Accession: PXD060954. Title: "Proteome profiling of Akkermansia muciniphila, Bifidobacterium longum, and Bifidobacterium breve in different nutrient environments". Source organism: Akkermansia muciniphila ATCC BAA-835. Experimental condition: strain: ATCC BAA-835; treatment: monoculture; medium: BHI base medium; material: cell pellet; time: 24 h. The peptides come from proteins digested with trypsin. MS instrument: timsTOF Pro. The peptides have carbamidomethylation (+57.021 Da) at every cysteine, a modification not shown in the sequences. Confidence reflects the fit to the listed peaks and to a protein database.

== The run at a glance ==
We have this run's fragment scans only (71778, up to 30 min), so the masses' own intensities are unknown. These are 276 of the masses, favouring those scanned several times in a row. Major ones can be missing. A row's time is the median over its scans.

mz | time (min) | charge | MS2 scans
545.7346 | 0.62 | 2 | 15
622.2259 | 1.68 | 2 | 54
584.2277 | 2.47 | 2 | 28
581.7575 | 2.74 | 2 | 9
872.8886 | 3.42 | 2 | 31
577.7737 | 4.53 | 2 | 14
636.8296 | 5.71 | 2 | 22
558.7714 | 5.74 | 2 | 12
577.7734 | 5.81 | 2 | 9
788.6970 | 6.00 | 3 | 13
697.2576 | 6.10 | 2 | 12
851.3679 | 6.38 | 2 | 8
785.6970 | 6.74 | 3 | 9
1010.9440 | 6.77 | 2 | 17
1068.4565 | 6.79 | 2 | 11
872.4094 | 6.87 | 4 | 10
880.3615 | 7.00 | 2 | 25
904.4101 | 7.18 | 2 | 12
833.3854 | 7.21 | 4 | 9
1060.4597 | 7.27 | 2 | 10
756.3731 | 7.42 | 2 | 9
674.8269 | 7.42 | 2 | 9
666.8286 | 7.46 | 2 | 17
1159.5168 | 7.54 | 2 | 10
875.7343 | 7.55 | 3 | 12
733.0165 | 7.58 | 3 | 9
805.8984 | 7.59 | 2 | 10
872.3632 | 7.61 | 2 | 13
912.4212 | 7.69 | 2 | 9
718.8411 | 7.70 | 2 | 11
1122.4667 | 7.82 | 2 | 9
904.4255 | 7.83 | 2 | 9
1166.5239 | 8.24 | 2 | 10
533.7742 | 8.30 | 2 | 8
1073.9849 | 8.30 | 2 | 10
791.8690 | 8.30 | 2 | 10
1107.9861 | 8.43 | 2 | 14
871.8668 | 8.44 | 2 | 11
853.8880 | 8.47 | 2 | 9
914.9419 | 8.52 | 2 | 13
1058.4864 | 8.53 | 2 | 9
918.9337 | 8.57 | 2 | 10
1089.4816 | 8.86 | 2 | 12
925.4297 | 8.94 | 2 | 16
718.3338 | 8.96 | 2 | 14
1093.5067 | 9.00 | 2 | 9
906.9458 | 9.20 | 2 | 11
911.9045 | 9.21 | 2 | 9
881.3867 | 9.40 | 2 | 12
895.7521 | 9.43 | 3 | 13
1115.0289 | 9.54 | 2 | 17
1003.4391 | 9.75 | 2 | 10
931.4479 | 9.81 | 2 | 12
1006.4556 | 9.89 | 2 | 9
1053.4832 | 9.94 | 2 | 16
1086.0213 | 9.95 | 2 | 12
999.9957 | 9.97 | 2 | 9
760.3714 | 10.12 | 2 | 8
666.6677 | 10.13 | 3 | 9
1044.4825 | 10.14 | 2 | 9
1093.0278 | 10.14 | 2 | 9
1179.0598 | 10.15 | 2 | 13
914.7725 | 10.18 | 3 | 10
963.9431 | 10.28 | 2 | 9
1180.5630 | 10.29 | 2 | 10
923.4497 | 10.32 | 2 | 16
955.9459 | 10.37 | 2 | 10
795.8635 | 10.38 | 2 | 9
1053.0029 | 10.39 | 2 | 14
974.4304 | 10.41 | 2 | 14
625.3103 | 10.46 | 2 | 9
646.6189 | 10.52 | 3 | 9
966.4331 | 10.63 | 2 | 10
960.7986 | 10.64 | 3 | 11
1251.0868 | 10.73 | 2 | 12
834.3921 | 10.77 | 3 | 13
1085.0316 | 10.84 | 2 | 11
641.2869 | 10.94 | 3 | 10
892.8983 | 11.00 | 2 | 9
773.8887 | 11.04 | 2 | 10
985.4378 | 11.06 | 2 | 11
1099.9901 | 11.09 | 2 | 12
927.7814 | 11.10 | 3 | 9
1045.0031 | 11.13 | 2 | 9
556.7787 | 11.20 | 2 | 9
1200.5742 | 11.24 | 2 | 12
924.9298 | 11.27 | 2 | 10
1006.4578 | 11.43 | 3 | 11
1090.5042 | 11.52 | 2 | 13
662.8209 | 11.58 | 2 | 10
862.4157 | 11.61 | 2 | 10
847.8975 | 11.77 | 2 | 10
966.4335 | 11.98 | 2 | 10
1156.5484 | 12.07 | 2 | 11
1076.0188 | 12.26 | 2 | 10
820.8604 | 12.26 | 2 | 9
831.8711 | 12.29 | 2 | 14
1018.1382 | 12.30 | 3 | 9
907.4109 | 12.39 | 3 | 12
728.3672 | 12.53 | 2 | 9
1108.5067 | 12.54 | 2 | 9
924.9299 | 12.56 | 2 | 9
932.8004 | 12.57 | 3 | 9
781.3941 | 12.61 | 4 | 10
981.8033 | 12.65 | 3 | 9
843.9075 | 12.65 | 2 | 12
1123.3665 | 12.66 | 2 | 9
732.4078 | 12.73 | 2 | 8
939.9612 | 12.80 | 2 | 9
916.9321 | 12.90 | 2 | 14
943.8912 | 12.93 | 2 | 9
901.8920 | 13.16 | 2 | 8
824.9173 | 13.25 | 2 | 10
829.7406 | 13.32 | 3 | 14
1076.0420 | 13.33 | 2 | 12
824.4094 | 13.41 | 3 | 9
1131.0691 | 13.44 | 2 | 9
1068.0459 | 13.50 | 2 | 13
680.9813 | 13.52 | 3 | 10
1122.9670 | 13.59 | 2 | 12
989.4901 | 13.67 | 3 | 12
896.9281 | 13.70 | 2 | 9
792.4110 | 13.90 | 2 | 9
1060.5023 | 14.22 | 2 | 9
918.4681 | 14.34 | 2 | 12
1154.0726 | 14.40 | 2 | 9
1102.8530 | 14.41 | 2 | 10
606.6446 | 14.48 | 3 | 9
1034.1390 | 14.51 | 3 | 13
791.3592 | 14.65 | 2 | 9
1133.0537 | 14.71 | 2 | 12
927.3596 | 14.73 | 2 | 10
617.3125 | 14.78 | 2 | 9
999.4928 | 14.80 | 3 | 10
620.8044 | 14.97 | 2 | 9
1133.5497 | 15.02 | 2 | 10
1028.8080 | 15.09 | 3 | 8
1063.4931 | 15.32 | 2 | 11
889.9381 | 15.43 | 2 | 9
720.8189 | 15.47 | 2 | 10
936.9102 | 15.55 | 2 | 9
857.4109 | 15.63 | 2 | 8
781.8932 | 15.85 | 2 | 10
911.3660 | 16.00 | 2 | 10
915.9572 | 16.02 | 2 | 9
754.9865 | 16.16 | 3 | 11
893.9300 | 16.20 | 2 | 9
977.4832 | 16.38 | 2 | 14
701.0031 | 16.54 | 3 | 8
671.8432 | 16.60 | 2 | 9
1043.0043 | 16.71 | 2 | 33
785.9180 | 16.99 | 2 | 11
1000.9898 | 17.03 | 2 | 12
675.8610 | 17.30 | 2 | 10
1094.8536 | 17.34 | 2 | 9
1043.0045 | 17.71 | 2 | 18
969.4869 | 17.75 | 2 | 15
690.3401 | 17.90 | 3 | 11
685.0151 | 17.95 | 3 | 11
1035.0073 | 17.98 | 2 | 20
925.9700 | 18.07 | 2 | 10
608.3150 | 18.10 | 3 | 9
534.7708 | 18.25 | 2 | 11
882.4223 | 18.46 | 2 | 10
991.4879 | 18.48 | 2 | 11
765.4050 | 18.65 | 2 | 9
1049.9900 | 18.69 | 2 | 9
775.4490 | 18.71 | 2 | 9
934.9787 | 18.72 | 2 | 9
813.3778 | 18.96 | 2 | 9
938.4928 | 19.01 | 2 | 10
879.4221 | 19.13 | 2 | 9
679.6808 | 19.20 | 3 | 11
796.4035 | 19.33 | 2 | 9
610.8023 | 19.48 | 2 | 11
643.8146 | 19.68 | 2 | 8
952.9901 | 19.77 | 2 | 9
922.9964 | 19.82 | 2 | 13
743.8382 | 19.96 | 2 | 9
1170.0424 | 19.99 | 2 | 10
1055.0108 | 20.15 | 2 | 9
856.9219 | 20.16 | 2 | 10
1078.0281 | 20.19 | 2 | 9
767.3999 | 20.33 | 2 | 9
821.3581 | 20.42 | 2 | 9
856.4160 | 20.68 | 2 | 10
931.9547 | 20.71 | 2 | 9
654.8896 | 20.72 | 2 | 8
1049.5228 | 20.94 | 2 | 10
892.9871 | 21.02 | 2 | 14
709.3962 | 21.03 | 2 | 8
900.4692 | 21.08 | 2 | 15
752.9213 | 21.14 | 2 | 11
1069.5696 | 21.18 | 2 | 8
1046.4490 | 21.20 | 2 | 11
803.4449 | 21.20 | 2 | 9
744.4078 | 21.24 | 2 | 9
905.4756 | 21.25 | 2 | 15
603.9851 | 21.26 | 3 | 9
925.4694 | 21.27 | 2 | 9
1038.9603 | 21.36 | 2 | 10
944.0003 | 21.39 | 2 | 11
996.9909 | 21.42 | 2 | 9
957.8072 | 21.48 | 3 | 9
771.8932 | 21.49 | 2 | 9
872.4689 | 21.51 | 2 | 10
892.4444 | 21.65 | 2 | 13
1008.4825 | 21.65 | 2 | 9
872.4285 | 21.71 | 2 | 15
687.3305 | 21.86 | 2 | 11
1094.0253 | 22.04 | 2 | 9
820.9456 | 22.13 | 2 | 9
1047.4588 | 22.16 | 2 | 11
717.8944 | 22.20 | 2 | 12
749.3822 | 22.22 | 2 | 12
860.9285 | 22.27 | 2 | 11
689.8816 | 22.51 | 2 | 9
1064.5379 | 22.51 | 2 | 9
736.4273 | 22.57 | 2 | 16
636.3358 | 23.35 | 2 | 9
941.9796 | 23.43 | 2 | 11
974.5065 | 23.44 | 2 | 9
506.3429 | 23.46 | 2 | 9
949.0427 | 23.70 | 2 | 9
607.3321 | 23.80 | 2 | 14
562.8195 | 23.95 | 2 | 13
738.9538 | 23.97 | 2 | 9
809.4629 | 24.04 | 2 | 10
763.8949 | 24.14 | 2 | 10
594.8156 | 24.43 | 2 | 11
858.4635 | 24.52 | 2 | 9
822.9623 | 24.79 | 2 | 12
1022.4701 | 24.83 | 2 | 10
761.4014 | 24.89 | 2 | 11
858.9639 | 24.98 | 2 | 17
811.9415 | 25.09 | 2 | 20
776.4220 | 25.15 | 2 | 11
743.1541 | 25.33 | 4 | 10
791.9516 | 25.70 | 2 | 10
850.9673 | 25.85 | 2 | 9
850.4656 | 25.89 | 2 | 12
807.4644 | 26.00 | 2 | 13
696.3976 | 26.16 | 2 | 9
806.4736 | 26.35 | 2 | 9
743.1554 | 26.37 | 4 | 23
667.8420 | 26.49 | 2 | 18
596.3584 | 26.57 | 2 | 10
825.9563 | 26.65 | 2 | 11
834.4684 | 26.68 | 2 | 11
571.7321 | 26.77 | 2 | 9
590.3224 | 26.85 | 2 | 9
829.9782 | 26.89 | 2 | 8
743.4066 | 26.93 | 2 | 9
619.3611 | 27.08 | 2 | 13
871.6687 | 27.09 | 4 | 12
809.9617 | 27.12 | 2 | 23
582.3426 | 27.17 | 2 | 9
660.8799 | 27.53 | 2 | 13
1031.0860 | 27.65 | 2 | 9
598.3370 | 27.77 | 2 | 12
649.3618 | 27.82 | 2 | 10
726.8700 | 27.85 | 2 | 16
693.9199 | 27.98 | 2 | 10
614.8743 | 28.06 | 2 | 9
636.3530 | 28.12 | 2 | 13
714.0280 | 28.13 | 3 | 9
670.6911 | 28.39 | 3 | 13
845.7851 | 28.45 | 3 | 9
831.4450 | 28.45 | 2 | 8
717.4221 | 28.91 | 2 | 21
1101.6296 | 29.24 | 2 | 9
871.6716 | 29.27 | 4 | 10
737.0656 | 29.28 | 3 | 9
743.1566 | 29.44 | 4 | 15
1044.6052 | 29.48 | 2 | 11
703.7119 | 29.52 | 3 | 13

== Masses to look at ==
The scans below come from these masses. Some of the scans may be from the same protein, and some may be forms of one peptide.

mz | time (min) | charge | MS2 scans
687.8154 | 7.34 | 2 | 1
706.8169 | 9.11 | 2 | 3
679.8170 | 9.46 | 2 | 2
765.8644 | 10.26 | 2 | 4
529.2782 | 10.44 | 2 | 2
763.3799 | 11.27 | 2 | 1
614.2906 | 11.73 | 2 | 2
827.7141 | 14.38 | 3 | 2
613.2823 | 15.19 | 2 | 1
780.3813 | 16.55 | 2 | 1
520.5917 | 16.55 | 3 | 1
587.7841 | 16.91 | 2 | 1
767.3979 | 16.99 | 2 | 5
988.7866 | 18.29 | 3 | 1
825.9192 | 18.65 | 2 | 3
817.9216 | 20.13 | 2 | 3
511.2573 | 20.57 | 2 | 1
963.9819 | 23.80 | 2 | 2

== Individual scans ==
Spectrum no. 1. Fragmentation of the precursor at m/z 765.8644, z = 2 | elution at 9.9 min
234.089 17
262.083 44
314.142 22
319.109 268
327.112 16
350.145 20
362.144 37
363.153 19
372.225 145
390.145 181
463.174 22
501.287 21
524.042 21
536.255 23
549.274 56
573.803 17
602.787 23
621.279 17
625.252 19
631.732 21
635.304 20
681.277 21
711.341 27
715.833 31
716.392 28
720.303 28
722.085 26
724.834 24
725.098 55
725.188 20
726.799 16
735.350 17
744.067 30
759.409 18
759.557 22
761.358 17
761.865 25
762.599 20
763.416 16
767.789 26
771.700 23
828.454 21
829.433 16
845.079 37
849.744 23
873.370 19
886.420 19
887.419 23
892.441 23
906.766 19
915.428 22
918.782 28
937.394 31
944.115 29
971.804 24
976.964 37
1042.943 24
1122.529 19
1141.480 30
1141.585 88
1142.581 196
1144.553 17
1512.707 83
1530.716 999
Assigned peaks: y4 372.225, y9 828.454, y12 +PSE 1141.585, b2 +CT 262.083, b3 +G 319.109, b4 +A 390.145, b12-H2O 1141.480, a2 234.089, precursor 1530.716
Peptide call: CTGAPSEINTGAPAGK
Certainty: uncertain
From: Nickel-dependent hydrogenase large subunit (Amuc_2129, B2UPR0), if the peptide is right

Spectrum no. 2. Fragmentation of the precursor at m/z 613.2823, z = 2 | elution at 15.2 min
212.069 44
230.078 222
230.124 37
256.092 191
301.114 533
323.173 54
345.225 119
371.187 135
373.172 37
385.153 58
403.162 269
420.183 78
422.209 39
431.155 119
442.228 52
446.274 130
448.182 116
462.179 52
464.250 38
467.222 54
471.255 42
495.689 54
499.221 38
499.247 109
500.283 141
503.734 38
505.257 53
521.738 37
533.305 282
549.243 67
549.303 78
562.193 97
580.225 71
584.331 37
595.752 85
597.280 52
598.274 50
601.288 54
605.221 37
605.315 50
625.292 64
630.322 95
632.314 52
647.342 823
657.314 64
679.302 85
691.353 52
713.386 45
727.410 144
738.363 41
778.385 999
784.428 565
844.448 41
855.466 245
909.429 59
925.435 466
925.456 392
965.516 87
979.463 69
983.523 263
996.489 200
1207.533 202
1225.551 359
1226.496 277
Assigned peaks: y3 +LGR 345.225, y4 +T 446.274, y5 +S 533.305, y6 +N 647.342, y7 +M 778.385, y8 +F 925.456, y9 +A 996.489, b2 +DN 230.078, b3 +A 301.114, b4 +F 448.182, y6-NH3 630.322, y9-NH3 979.463, b2-H2O 212.069, b4-NH3 431.155, b5-NH3 562.193
Peptide call: DNAFMNSTLGR
Certainty: secure
From: Nickel-dependent hydrogenase large subunit (Amuc_2129, B2UPR0)

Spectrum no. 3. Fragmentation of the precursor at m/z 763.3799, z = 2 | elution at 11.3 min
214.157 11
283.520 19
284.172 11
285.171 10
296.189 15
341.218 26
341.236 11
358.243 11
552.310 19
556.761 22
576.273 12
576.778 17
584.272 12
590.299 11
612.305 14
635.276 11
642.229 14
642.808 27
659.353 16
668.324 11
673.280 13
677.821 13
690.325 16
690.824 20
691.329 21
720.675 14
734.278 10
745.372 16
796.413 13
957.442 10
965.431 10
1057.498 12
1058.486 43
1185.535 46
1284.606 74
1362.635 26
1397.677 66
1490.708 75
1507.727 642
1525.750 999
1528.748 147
Assigned peaks: y2 +HK 284.172, y5 +DFI 659.353, y6 +H 796.413, y8 +TC 1057.498, y9 +Q 1185.535, y10 +V 1284.606, y10^2 642.808, y11 +L 1397.677, b3 +QLV 341.218, b11^2 690.325, y9-H2O^2 584.272, b5-H2O 552.310, b8-NH3 965.431, b11-NH3 1362.635, a2 214.157, precursor 1525.750, b11^2 iso1 690.824, b11^2 iso2 691.329
Peptide call: QLVQTCHDFIHK
Certainty: probable
From: Nickel-dependent hydrogenase large subunit (Amuc_2129, B2UPR0)

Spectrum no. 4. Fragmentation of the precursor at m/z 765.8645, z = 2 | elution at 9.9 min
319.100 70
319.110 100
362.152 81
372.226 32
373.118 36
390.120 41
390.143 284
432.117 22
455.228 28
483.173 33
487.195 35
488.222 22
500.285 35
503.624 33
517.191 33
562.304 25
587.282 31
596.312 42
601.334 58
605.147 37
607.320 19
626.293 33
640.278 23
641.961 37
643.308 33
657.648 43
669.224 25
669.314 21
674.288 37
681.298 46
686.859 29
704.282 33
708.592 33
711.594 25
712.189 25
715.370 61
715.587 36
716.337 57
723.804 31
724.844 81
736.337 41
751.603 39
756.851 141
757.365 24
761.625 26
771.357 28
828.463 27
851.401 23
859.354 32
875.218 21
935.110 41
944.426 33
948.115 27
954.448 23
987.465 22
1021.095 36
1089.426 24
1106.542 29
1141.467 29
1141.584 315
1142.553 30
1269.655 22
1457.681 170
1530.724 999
Assigned peaks: y4 372.226, y6 +GA 500.285, y7 +T 601.334, y8 +N 715.370, y9 +I 828.463, y12 +PSE 1141.584, y14 +GA 1269.655, b3 +CTG 319.110, b4 +A 390.143, b5 +P 487.195, a4 362.152, precursor-H2O^2 756.851, precursor-NH3^2 757.365, precursor 1530.724
Peptide call: CTGAPSEINTGAPAGK
Certainty: secure
From: Nickel-dependent hydrogenase large subunit (Amuc_2129, B2UPR0)

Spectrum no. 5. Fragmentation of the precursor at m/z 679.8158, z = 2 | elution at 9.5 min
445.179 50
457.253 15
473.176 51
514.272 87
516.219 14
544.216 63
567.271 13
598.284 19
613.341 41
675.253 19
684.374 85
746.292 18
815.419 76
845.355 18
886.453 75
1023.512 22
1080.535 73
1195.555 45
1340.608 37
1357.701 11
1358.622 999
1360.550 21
Assigned peaks: y4 457.253, y5 +G 514.272, y6 +V 613.341, y7 +A 684.374, y8 +M 815.419, y9 +A 886.453, y10 +H 1023.512, y11 +G 1080.535, y12 +D 1195.555, y12^2 598.284, b4 473.176, b5 +A 544.216, b6 +M 675.253, b7 +A 746.292, b8 +V 845.355, a4 445.179, a5 516.219, precursor 1358.622
Peptide call: YDGHAMAVGPNAR
Certainty: secure
From: Nickel-dependent hydrogenase large subunit (Amuc_2129, B2UPR0)

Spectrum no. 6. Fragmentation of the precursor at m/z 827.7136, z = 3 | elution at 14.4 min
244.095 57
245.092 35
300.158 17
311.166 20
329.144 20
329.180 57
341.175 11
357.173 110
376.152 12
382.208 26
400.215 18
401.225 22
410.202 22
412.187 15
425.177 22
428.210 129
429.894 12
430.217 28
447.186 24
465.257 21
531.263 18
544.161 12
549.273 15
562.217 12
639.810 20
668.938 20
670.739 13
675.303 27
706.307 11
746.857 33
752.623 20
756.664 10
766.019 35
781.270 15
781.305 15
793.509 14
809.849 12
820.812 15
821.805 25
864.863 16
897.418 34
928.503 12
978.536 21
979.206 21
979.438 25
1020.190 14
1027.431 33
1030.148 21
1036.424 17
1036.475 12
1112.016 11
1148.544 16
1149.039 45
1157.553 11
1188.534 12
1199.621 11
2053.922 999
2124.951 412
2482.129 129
Assigned peaks: y8 928.503, y13^2 746.857, y16^2 +DGE 897.418, y18 +PY 2053.922, y19 +A 2124.951, b3 +DAG 244.095, b4 +L 357.173, b5 +A 428.210, b5-H2O 410.202, a4 329.180, a5 400.215, int PYD 376.152, int APYD 447.186
Peptide call: DAGLAPYDGETNADYNGPRPPYK
Certainty: probable
From: Nickel-dependent hydrogenase large subunit (Amuc_2129, B2UPR0)

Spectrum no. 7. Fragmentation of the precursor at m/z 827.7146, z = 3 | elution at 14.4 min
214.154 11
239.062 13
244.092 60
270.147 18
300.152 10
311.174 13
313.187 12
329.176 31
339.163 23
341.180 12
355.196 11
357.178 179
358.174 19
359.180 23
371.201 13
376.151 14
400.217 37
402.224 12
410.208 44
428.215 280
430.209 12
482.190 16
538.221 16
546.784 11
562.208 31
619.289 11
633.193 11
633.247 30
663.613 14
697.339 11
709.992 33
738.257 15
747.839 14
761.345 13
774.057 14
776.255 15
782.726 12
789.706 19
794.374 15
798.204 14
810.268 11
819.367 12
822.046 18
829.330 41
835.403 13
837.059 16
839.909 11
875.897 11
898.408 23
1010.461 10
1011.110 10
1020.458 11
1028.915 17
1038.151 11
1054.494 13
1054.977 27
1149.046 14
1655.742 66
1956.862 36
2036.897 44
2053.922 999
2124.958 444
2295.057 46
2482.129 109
Same precursor as scan 6 and at about the same time. Recurring here: that scan's b3, b4, b5, y18 and y19.
Assigned peaks: y15^2 839.909, y17 +YD 1956.862, y18 +P 2053.922, y19 +A 2124.958, y21 +GL 2295.057, b3 +DAG 244.092, b4 +L 357.178, b5 +A 428.215, y18-NH3 2036.897, b4-H2O 339.163, b5-H2O 410.208, a5 400.217, precursor-NH3^3 822.046, int AGLA 313.187, int PPY 358.174, int PYD 376.151
Peptide call: DAGLAPYDGETNADYNGPRPPYK
Certainty: probable
From: Nickel-dependent hydrogenase large subunit (Amuc_2129, B2UPR0)

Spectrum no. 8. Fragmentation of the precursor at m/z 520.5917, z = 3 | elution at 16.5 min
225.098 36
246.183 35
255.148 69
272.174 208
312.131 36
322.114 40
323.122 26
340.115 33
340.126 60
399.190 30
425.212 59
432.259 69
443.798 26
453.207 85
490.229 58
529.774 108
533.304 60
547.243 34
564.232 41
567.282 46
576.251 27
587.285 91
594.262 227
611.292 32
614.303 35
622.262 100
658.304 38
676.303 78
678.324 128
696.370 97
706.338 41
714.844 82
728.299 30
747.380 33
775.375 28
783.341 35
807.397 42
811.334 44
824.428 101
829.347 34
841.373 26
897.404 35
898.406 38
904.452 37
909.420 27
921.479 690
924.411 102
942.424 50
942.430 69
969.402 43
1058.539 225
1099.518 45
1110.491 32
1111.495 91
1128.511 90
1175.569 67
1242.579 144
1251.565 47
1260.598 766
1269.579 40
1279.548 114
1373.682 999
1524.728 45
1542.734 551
Assigned peaks: y2 +VK 246.183, y3 +W 432.259, y4 +T 533.304, y5 +Y 696.370, y6 +Q 824.428, y7 +P 921.479, y8 +H 1058.539, y8^2 529.774, y9^2 +D 587.285, y10 +S 1260.598, y11 +L 1373.682, b9 1128.511, y6-NH3 807.397, y7-NH3 904.452, y10-H2O 1242.579, b9-H2O 1110.491, a2 272.174, int SDH-H2O 322.114, int SDH 340.126, int LSDH 453.207, int PQYT 490.229, int PQYTW 676.303, int PQYTWV 775.375
Peptide call: WLSDHPQYTWVK
Certainty: secure
From: Nickel-dependent hydrogenase large subunit (Amuc_2129, B2UPR0)

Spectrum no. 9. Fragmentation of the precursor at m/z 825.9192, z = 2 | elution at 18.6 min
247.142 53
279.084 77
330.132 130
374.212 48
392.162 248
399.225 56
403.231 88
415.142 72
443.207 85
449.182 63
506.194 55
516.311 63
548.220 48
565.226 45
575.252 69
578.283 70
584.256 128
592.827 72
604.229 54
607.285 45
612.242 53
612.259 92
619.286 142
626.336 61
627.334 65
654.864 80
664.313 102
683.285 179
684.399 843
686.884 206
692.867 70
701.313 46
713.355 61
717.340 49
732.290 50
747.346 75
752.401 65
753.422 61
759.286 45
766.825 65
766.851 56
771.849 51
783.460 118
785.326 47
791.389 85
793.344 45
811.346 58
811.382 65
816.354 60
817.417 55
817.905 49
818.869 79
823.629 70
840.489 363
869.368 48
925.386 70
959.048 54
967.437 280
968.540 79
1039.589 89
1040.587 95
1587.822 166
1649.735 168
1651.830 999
Assigned peaks: y3 +VER 403.231, y4 +I 516.311, y6 +PA 684.399, y7 +V 783.460, y8 +G 840.489, y9 +Q 968.540, y10 +A 1039.589, y13^2 +IGY 686.884, y14^2 +M 752.401, b2 +M(ox)M 279.084, b3 +I 392.162, b4 +G 449.182, b5 +Y 612.259, b6 +A 683.285, b7 +Q 811.346, b9 +GV 967.437, y11-H2O^2 592.827, b6-CH4SO 619.286, b7-CH4SO 747.346, b7-H2O 793.344, a5 584.256, precursor-NH3^2 817.417, y10 iso1 1040.587
Peptide call: M(ox)MIGYAQGVPAIVER
Certainty: favoured
Other candidates: MM(ox)IGYAQGVPAIVER [outside chance]
Same sequence; the site is what is uncertain.
From: Nickel-dependent hydrogenase large subunit (Amuc_2129, B2UPR0)

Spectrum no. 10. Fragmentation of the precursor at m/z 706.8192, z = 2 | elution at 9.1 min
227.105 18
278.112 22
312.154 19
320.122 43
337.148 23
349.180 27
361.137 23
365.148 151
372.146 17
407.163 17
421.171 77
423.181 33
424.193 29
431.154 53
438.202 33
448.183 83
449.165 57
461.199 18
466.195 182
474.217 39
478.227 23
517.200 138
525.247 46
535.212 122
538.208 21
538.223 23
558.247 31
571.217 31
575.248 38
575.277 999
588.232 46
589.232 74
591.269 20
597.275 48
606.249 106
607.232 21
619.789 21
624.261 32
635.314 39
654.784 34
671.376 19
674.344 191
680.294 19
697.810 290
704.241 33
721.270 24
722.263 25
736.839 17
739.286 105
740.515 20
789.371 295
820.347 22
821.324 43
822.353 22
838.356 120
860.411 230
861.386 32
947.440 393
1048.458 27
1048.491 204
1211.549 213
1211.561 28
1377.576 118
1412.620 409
Assigned peaks: y3 +SSR 349.180, y4 +E 478.227, y5 +P 575.277, y6 +V 674.344, y7 +D 789.371, y8 +A 860.411, y9 +S 947.440, y10 +T 1048.491, y11 +Y 1211.549, b3 +SNY 365.148, b4 +T 466.195, b6 +SA 624.261, b7 +D 739.286, b8 +V 838.356, y4-NH3 461.199, y5-NH3 558.247, y11-H2O^2 597.275, y12-NH3^2 654.784, b4-H2O 448.183, b4-NH3 449.165, b5-H2O 535.212, b6-H2O 606.249, b6-NH3 607.232, b7-H2O 721.270, b7-NH3 722.263, b8-H2O 820.347, b8-NH3 821.324, a3 337.148, precursor-H2O^2 697.810, precursor 1412.620, int NY 278.112, int DVP 312.154
Peptide call: SNYTSADVPESSR
Certainty: secure
From: Nickel-dependent hydrogenase large subunit (Amuc_2129, B2UPR0)

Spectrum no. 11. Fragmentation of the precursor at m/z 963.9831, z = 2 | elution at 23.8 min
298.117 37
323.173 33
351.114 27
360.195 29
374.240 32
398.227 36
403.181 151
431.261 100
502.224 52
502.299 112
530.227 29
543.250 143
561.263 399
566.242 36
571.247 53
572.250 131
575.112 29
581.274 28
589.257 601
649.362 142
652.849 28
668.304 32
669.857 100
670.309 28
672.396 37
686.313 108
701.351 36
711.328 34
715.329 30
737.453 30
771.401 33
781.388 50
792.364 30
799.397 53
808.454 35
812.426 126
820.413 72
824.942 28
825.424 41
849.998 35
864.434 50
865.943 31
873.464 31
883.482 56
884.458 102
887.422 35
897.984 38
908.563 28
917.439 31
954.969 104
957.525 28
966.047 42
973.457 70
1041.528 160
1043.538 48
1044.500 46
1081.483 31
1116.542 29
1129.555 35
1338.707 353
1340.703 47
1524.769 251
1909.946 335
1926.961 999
Assigned peaks: y3 +VQK 374.240, y4 +G 431.261, y5 +A 502.299, y6 +F 649.362, y7 +Y 812.426, y8 +A 883.482, y10 +SA 1041.528, y13 +PLS 1338.707, y13^2 669.857, y14 +W 1524.769, y15^2 +D 820.413, b4 403.181, b5 +W 589.257, b6 +P 686.313, b7 +L 799.397, b9 +SS 973.457, b10 +A 1044.500, b5-H2O 571.247, b6-H2O 668.304, b7-H2O 781.388, a5 561.263, a7 771.401, precursor-H2O^2 954.969, precursor 1926.961
Peptide call: SLSDWPLSSAAYFAGVQK
Certainty: secure
From: Nickel-dependent hydrogenase large subunit (Amuc_2129, B2UPR0)

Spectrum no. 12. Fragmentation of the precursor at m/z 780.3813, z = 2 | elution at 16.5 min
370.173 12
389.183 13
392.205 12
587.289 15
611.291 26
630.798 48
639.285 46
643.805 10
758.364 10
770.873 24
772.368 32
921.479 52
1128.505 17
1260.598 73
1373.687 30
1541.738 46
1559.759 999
Same neutral mass as scan 8, in a different charge state and at about the same time. Shared peaks include that scan's b9, y7, y9^2, y10 and y11.
Assigned peaks: y7 921.479, y9^2 +DH 587.289, y10 +S 1260.598, y10^2 630.798, y11 +L 1373.687, b5 639.285, b9 1128.505, a5 611.291, precursor 1559.759
Peptide call: WLSDHPQYTWVK
Certainty: probable
From: Nickel-dependent hydrogenase large subunit (Amuc_2129, B2UPR0)

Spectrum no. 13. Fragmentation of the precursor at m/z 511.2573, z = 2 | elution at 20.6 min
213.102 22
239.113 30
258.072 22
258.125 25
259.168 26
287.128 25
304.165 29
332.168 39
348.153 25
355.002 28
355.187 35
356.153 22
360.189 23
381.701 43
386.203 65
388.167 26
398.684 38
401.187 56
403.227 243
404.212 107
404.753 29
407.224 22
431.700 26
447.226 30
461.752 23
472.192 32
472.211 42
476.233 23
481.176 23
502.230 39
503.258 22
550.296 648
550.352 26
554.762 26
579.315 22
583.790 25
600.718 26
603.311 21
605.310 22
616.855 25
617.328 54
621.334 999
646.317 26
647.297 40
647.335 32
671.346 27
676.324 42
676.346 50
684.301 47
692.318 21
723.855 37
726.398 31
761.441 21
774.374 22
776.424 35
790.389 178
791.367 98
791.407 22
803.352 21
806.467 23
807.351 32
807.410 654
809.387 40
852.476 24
Assigned peaks: y2 +ER 304.165, y3 +V 403.227, y4 +F 550.296, y5 +A 621.334, y6 +W 807.410, y6^2 404.212, b3 +DVW 401.187, b4 +A 472.211, y3-NH3 386.203, y6-NH3 790.389, int WA 258.125, int AFVE 447.226
Peptide call: DVWAFVER
Certainty: secure
From: Nickel-dependent hydrogenase large subunit (Amuc_2129, B2UPR0)

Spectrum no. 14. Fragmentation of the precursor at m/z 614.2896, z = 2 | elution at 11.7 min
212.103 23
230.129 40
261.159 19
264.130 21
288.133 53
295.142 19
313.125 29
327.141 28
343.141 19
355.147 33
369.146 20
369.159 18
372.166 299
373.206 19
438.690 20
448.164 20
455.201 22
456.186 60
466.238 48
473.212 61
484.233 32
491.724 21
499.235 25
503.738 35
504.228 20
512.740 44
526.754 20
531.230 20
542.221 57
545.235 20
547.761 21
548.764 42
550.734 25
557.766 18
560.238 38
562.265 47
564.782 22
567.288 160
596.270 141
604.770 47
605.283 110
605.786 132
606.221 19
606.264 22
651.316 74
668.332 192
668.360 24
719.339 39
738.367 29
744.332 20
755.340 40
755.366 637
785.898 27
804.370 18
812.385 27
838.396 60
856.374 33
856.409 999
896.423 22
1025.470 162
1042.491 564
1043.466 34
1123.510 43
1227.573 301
Assigned peaks: y3 +QYR 466.238, y4 +T 567.288, y5 +T 668.332, y6 +S 755.366, y7 +T 856.409, y8 +W 1042.491, b3 +NAW 372.166, b4 +T 473.212, b5 +S 560.238, y5-NH3 651.316, y7-H2O 838.396, y8-NH3 1025.470, y8-H2O^2 512.740, b4-H2O 455.201, b4-NH3 456.186, b7-H2O 744.332, precursor-H2O^2 605.283, precursor 1227.573, int WT 288.133, precursor-H2O^2 iso1 605.786
Peptide call: NAWTSTTQYR
Certainty: secure
From: Nickel-dependent hydrogenase large subunit (Amuc_2129, B2UPR0)

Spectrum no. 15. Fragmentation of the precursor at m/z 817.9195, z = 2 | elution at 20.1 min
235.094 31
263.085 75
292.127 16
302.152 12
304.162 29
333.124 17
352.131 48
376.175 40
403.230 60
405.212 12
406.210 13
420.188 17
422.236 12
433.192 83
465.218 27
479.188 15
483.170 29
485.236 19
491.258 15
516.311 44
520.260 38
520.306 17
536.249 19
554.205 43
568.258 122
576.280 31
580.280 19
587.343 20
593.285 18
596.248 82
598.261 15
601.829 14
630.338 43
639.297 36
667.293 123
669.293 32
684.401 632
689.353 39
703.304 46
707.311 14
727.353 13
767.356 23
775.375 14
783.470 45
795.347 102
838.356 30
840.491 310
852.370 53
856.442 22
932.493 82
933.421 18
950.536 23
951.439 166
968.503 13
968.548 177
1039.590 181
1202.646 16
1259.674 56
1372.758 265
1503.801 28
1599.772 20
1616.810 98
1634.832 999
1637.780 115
Assigned peaks: y2 +ER 304.162, y3 +V 403.230, y4 +I 516.311, y5 +A 587.343, y6 +P 684.401, y7 +V 783.470, y8 +G 840.491, y9 +Q 968.548, y10 +A 1039.590, y10^2 520.306, y11 +Y 1202.646, y11^2 601.829, y12 +G 1259.674, y12^2 630.338, y13 +I 1372.758, y14 +M 1503.801, b2 +MM 263.085, b3 +I 376.175, b4 +G 433.192, b5 +Y 596.248, b6 +A 667.293, b7 +Q 795.347, b8 +G 852.370, b9 +V 951.439, y9-H2O 950.536, b9-H2O 933.421, a2 235.094, a5 568.258, a6 639.297, a7 767.356, precursor 1634.832, int GYA 292.127, int MIG 302.152, int IGYA 405.212, int GYAQ 420.188, int MIGY 465.218
Peptide call: MMIGYAQGVPAIVER
Certainty: secure
From: Nickel-dependent hydrogenase large subunit (Amuc_2129, B2UPR0)

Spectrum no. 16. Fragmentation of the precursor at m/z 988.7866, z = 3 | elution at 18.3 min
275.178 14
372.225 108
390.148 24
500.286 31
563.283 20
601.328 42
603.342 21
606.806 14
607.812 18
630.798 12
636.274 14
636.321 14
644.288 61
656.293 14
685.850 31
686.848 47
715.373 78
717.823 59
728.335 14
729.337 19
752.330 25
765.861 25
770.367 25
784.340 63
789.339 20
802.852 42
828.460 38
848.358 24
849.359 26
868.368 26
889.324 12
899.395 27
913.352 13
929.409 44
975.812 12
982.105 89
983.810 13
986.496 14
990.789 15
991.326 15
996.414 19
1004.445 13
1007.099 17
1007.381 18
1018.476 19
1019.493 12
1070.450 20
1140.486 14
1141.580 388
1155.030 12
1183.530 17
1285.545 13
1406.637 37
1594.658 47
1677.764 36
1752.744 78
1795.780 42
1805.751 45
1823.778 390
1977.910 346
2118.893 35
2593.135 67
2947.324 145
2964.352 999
Compared with scan 4, the neutral mass is about 1433.62 Da heavier. Shared peaks include that scan's y4, y6, y7, y8, y9 and y12. Moved by the same mass: scan 4's b3 to 1752.744 (b16 here), b4 to 1823.778 (b17 here).
Assigned peaks: y4 372.225, y6 +GA 500.286, y7 +T 601.328, y8 +N 715.373, y9 +I 828.460, y12 +PSE 1141.580, y13^2 +A 606.806, y15^2 +TG 685.850, y16^2 +C 765.861, y17 +F 1677.764, y20^2 +PNF 1018.476, b7 728.335, b9 +SN 929.409, b11 +PN 1140.486, b12^2 +F 644.288, b13^2 +F 717.823, b14 +C 1594.658, b15^2 +T 848.358, b16 +G 1752.744, b17 +A 1823.778, b19^2 +PS 1004.445, b25 2593.135, b14-NH3^2 789.339, b16-NH3^2 868.368, b17-H2O 1805.751, b20-H2O 2118.893, a17 1795.780, precursor 2964.352
Peptide call: DYAHIGASNPNFFCTGAPSEINTGAPAGK
Certainty: secure
From: Nickel-dependent hydrogenase large subunit (Amuc_2129, B2UPR0)

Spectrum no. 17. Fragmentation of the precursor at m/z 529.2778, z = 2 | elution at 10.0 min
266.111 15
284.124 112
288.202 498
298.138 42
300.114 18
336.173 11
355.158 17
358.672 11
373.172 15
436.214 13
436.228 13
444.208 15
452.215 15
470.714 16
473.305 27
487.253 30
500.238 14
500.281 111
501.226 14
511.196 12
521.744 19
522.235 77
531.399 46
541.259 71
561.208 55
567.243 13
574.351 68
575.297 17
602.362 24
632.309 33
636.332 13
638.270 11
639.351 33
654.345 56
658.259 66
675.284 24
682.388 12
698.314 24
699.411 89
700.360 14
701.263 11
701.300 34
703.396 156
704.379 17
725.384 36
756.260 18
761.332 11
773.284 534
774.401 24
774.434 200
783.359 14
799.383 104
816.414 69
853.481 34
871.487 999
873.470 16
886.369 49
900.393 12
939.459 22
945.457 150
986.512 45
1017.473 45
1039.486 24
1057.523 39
Assigned peaks: y5 473.305, y6 +T 574.351, y7 +E 703.396, y8 +A 774.434, y9 +P 871.487, y10 +D 986.512, b3 +ADP 284.124, b4 +A 355.158, y9-H2O 853.481, b3-H2O 266.111, b6-H2O 567.243, b7-H2O 638.270, int PAE 298.138, int AETA 373.172, int PAETAA 541.259
Peptide call: ADPAETAAIAK
Certainty: secure
From: Nickel-dependent hydrogenase large subunit (Amuc_2129, B2UPR0)

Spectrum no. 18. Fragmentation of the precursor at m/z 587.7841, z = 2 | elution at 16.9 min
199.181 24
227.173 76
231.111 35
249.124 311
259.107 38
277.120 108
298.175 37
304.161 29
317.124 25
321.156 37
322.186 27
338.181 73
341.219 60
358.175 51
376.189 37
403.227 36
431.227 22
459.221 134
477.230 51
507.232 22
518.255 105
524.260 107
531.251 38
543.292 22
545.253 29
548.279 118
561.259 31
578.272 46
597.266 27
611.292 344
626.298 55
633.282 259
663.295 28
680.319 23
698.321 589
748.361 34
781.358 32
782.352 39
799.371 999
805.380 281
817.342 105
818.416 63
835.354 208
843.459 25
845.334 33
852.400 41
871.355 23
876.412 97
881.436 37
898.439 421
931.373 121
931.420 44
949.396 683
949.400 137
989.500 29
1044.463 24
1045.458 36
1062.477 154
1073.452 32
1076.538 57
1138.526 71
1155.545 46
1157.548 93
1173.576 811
Assigned peaks: y2 +YR 338.181, y3 +W 524.260, y4 +S 611.292, y5 +S 698.321, y6 +T 799.371, y7 +V 898.439, b2 +EF 277.120, b3 +V 376.189, b4 +T 477.230, y2-NH3 321.156, y3-NH3 507.232, y5-H2O 680.319, y6-H2O 781.358, b2-H2O 259.107, b3-H2O 358.175, b4-H2O 459.221, b6-H2O 633.282, a2 249.124
Peptide call: EFVTSSWYR
Certainty: probable
From: Nickel-dependent hydrogenase large subunit (Amuc_2129, B2UPR0)

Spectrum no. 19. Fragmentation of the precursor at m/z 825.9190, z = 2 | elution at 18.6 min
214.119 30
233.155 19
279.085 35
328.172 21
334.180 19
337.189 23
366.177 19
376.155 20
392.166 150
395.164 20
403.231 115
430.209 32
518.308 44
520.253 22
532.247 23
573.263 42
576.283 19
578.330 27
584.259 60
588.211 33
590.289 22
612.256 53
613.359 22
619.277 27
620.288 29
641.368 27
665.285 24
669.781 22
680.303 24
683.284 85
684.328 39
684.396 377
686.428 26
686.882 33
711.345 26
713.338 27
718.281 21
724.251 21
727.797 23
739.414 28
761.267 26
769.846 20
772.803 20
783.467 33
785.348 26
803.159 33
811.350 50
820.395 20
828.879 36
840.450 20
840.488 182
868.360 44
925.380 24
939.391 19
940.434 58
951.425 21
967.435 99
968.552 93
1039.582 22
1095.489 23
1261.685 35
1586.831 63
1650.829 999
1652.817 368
Against scan 15, the neutral mass is about 16.00 Da heavier. Recurring here: scan 15's y3, y6, y7, y8, y9 and y10. Shifted by that mass: scan 15's b2 to 279.085, b3 to 392.166, b5 to 612.256, b6 to 683.284, b7 to 811.350.
Assigned peaks: y3 +VER 403.231, y6 +PAI 684.396, y7 +V 783.467, y8 +G 840.488, y9 +Q 968.552, y10 +A 1039.582, y13^2 +IGY 686.882, b2 +M(ox)M 279.085, b3 +I 392.166, b5 +GY 612.256, b6 +A 683.284, b7 +Q 811.350, b8 +G 868.360, b9 +V 967.435, b6-H2O 665.285, a5 584.259, precursor 1650.829
Peptide call: M(ox)MIGYAQGVPAIVER
Certainty: favoured
Other candidates: MM(ox)IGYAQGVPAIVER [outside chance]
Same sequence; the site is what is uncertain.
From: Nickel-dependent hydrogenase large subunit (Amuc_2129, B2UPR0)

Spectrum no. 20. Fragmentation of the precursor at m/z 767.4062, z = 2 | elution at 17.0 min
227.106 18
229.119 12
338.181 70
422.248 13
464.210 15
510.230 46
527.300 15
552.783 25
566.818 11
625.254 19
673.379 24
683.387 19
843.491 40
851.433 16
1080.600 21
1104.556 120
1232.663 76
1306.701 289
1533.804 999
Assigned peaks: y2 +YR 338.181, y4 +GD 510.230, y5 +N(deam) 625.254, y7 +LL 851.433, y10 +PGV 1104.556, y10^2 552.783, y11 +K 1232.663, y12^2 +I 673.379, b5 527.300, b7 +GV 683.387, precursor 1533.804
Peptide call: GMIKPGVLLN(deam)GDYR
Certainty: secure
From: Nickel-dependent hydrogenase large subunit (Amuc_2129, B2UPR0)

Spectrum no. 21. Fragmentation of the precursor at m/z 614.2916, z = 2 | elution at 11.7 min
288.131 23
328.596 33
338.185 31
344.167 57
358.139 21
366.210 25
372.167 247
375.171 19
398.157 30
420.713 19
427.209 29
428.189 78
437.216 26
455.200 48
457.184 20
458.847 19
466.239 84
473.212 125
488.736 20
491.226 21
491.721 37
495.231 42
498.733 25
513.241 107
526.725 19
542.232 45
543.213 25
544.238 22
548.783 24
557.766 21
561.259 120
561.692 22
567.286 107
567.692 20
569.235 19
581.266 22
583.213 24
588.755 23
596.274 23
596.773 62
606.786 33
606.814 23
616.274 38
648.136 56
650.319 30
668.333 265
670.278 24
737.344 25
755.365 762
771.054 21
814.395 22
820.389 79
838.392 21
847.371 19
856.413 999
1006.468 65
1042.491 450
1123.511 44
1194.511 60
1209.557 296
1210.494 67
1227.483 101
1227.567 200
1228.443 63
The same precursor as scan 14 and at about the same time. Recurring here: scan 14's b3, b4, y3, y4, y5, y6, y7 and y8.
Assigned peaks: y2 +YR 338.185, y3 +Q 466.239, y4 +T 567.286, y5 +T 668.333, y6 +S 755.365, y7 +T 856.413, y8 +W 1042.491, b3 +NAW 372.167, b4 +T 473.212, y5-H2O 650.319, y8-NH3^2 513.241, b4-H2O 455.200, b5-H2O 542.232, b5-NH3 543.213, a3 344.167, precursor 1227.567, int WT 288.131
Peptide call: NAWTSTTQYR
Certainty: secure
From: Nickel-dependent hydrogenase large subunit (Amuc_2129, B2UPR0)

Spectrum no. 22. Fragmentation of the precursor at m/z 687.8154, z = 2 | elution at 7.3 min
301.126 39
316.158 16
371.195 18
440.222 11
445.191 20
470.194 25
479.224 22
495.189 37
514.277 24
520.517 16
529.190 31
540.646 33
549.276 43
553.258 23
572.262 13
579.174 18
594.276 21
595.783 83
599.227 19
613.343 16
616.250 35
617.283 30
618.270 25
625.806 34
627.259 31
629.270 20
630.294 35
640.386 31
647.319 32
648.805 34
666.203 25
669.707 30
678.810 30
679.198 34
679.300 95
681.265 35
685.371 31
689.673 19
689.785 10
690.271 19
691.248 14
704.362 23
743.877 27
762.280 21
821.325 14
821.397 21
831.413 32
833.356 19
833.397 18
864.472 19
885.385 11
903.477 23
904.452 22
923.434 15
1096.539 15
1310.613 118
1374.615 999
Relative to scan 5, this peptide measures about 16.00 Da heavier. Shared peaks include that scan's y5 and y6. Shifted by that mass: scan 5's b6 to 691.248, b7 to 762.280, y8 to 831.413, y11 to 1096.539.
Assigned peaks: y5 514.277, y6 +V 613.343, y8 +M(ox)A 831.413, y11 +GHA 1096.539, b6 691.248, b7 +A 762.280, y4-NH3 440.222, precursor-H2O^2 678.810, precursor-NH3^2 679.300, precursor 1374.615
Peptide call: YDGHAM(ox)AVGPNAR
Certainty: probable
From: Nickel-dependent hydrogenase large subunit (Amuc_2129, B2UPR0)

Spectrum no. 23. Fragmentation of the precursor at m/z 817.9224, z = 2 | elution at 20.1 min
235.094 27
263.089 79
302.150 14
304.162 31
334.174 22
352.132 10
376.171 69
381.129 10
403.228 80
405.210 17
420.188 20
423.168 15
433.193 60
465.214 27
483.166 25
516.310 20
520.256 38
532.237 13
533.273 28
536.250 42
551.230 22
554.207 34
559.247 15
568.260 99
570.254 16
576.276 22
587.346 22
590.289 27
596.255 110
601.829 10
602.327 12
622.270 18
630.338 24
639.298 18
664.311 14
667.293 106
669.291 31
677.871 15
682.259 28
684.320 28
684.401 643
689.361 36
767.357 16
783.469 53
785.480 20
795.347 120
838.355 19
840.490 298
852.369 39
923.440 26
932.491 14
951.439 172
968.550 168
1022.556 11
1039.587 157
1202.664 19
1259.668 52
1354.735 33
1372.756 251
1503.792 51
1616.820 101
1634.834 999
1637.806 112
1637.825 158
Same precursor as scan 15 and at about the same time. The peaks in common include that scan's y8, y9, y10, y11^2, y12, y12^2, y13 and y14.
Assigned peaks: y2 +ER 304.162, y3 +V 403.228, y4 +I 516.310, y5 +A 587.346, y6 +P 684.401, y7 +V 783.469, y8 +G 840.490, y9 +Q 968.550, y10 +A 1039.587, y11^2 +Y 601.829, y12 +G 1259.668, y12^2 630.338, y13 +I 1372.756, y14 +M 1503.792, b2 +MM 263.089, b3 +I 376.171, b4 +G 433.193, b5 +Y 596.255, b6 +A 667.293, b7 +Q 795.347, b8 +G 852.369, b9 +V 951.439, y10-NH3 1022.556, y13-H2O 1354.735, y13-H2O^2 677.871, a2 235.094, a5 568.260, a6 639.298, a7 767.357, a9 923.440, precursor 1634.834, int MIG 302.150, int IGY 334.174, int IGYA 405.210, int GYAQ 420.188, int MIGY 465.214, y11^2 iso1 602.327
Peptide call: MMIGYAQGVPAIVER
Certainty: secure
From: Nickel-dependent hydrogenase large subunit (Amuc_2129, B2UPR0)

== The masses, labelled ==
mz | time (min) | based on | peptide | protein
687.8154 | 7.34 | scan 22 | YDGHAM(ox)AVGPNAR | Nickel-dependent hydrogenase large subunit (B2UPR0)
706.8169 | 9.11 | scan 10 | SNYTSADVPESSR | Nickel-dependent hydrogenase large subunit (B2UPR0)
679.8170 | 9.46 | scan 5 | YDGHAMAVGPNAR | Nickel-dependent hydrogenase large subunit (B2UPR0)
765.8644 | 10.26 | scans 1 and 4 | CTGAPSEINTGAPAGK | Nickel-dependent hydrogenase large subunit (B2UPR0)
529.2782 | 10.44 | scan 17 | ADPAETAAIAK | Nickel-dependent hydrogenase large subunit (B2UPR0)
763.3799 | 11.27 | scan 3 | QLVQTCHDFIHK | Nickel-dependent hydrogenase large subunit (B2UPR0)
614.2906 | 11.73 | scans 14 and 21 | NAWTSTTQYR | Nickel-dependent hydrogenase large subunit (B2UPR0)
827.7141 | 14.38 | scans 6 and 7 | DAGLAPYDGETNADYNGPRPPYK | Nickel-dependent hydrogenase large subunit (B2UPR0)
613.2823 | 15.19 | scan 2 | DNAFMNSTLGR | Nickel-dependent hydrogenase large subunit (B2UPR0)
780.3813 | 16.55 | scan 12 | WLSDHPQYTWVK | Nickel-dependent hydrogenase large subunit (B2UPR0)
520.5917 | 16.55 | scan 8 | WLSDHPQYTWVK | Nickel-dependent hydrogenase large subunit (B2UPR0)
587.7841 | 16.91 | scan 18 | EFVTSSWYR | Nickel-dependent hydrogenase large subunit (B2UPR0)
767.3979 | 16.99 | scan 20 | GMIKPGVLLN(deam)GDYR | Nickel-dependent hydrogenase large subunit (B2UPR0)
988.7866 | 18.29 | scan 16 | DYAHIGASNPNFFCTGAPSEINTGAPAGK | Nickel-dependent hydrogenase large subunit (B2UPR0)
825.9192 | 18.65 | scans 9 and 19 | M(ox)MIGYAQGVPAIVER (site uncertain) | Nickel-dependent hydrogenase large subunit (B2UPR0)
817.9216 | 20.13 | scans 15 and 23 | MMIGYAQGVPAIVER | Nickel-dependent hydrogenase large subunit (B2UPR0)
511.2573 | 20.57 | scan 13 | DVWAFVER | Nickel-dependent hydrogenase large subunit (B2UPR0)
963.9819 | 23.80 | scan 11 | SLSDWPLSSAAYFAGVQK | Nickel-dependent hydrogenase large subunit (B2UPR0)

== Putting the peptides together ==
- Scans 2, 3, 4, 5, 6, 7, 8, 9, 10, 11, 12, 13, 14, 15, 16, 17, 18, 19, 20, 21, 22 and 23: 15 peptides of Nickel-dependent hydrogenase large subunit (Amuc_2129, B2UPR0). These scans cover residues 2-14, 40-49, 62-69, 135-163, 254-265, 280-322, 334-342, 348-382, 386-413 and 426-436 of its 585 residues. Scan 1 may belong here too.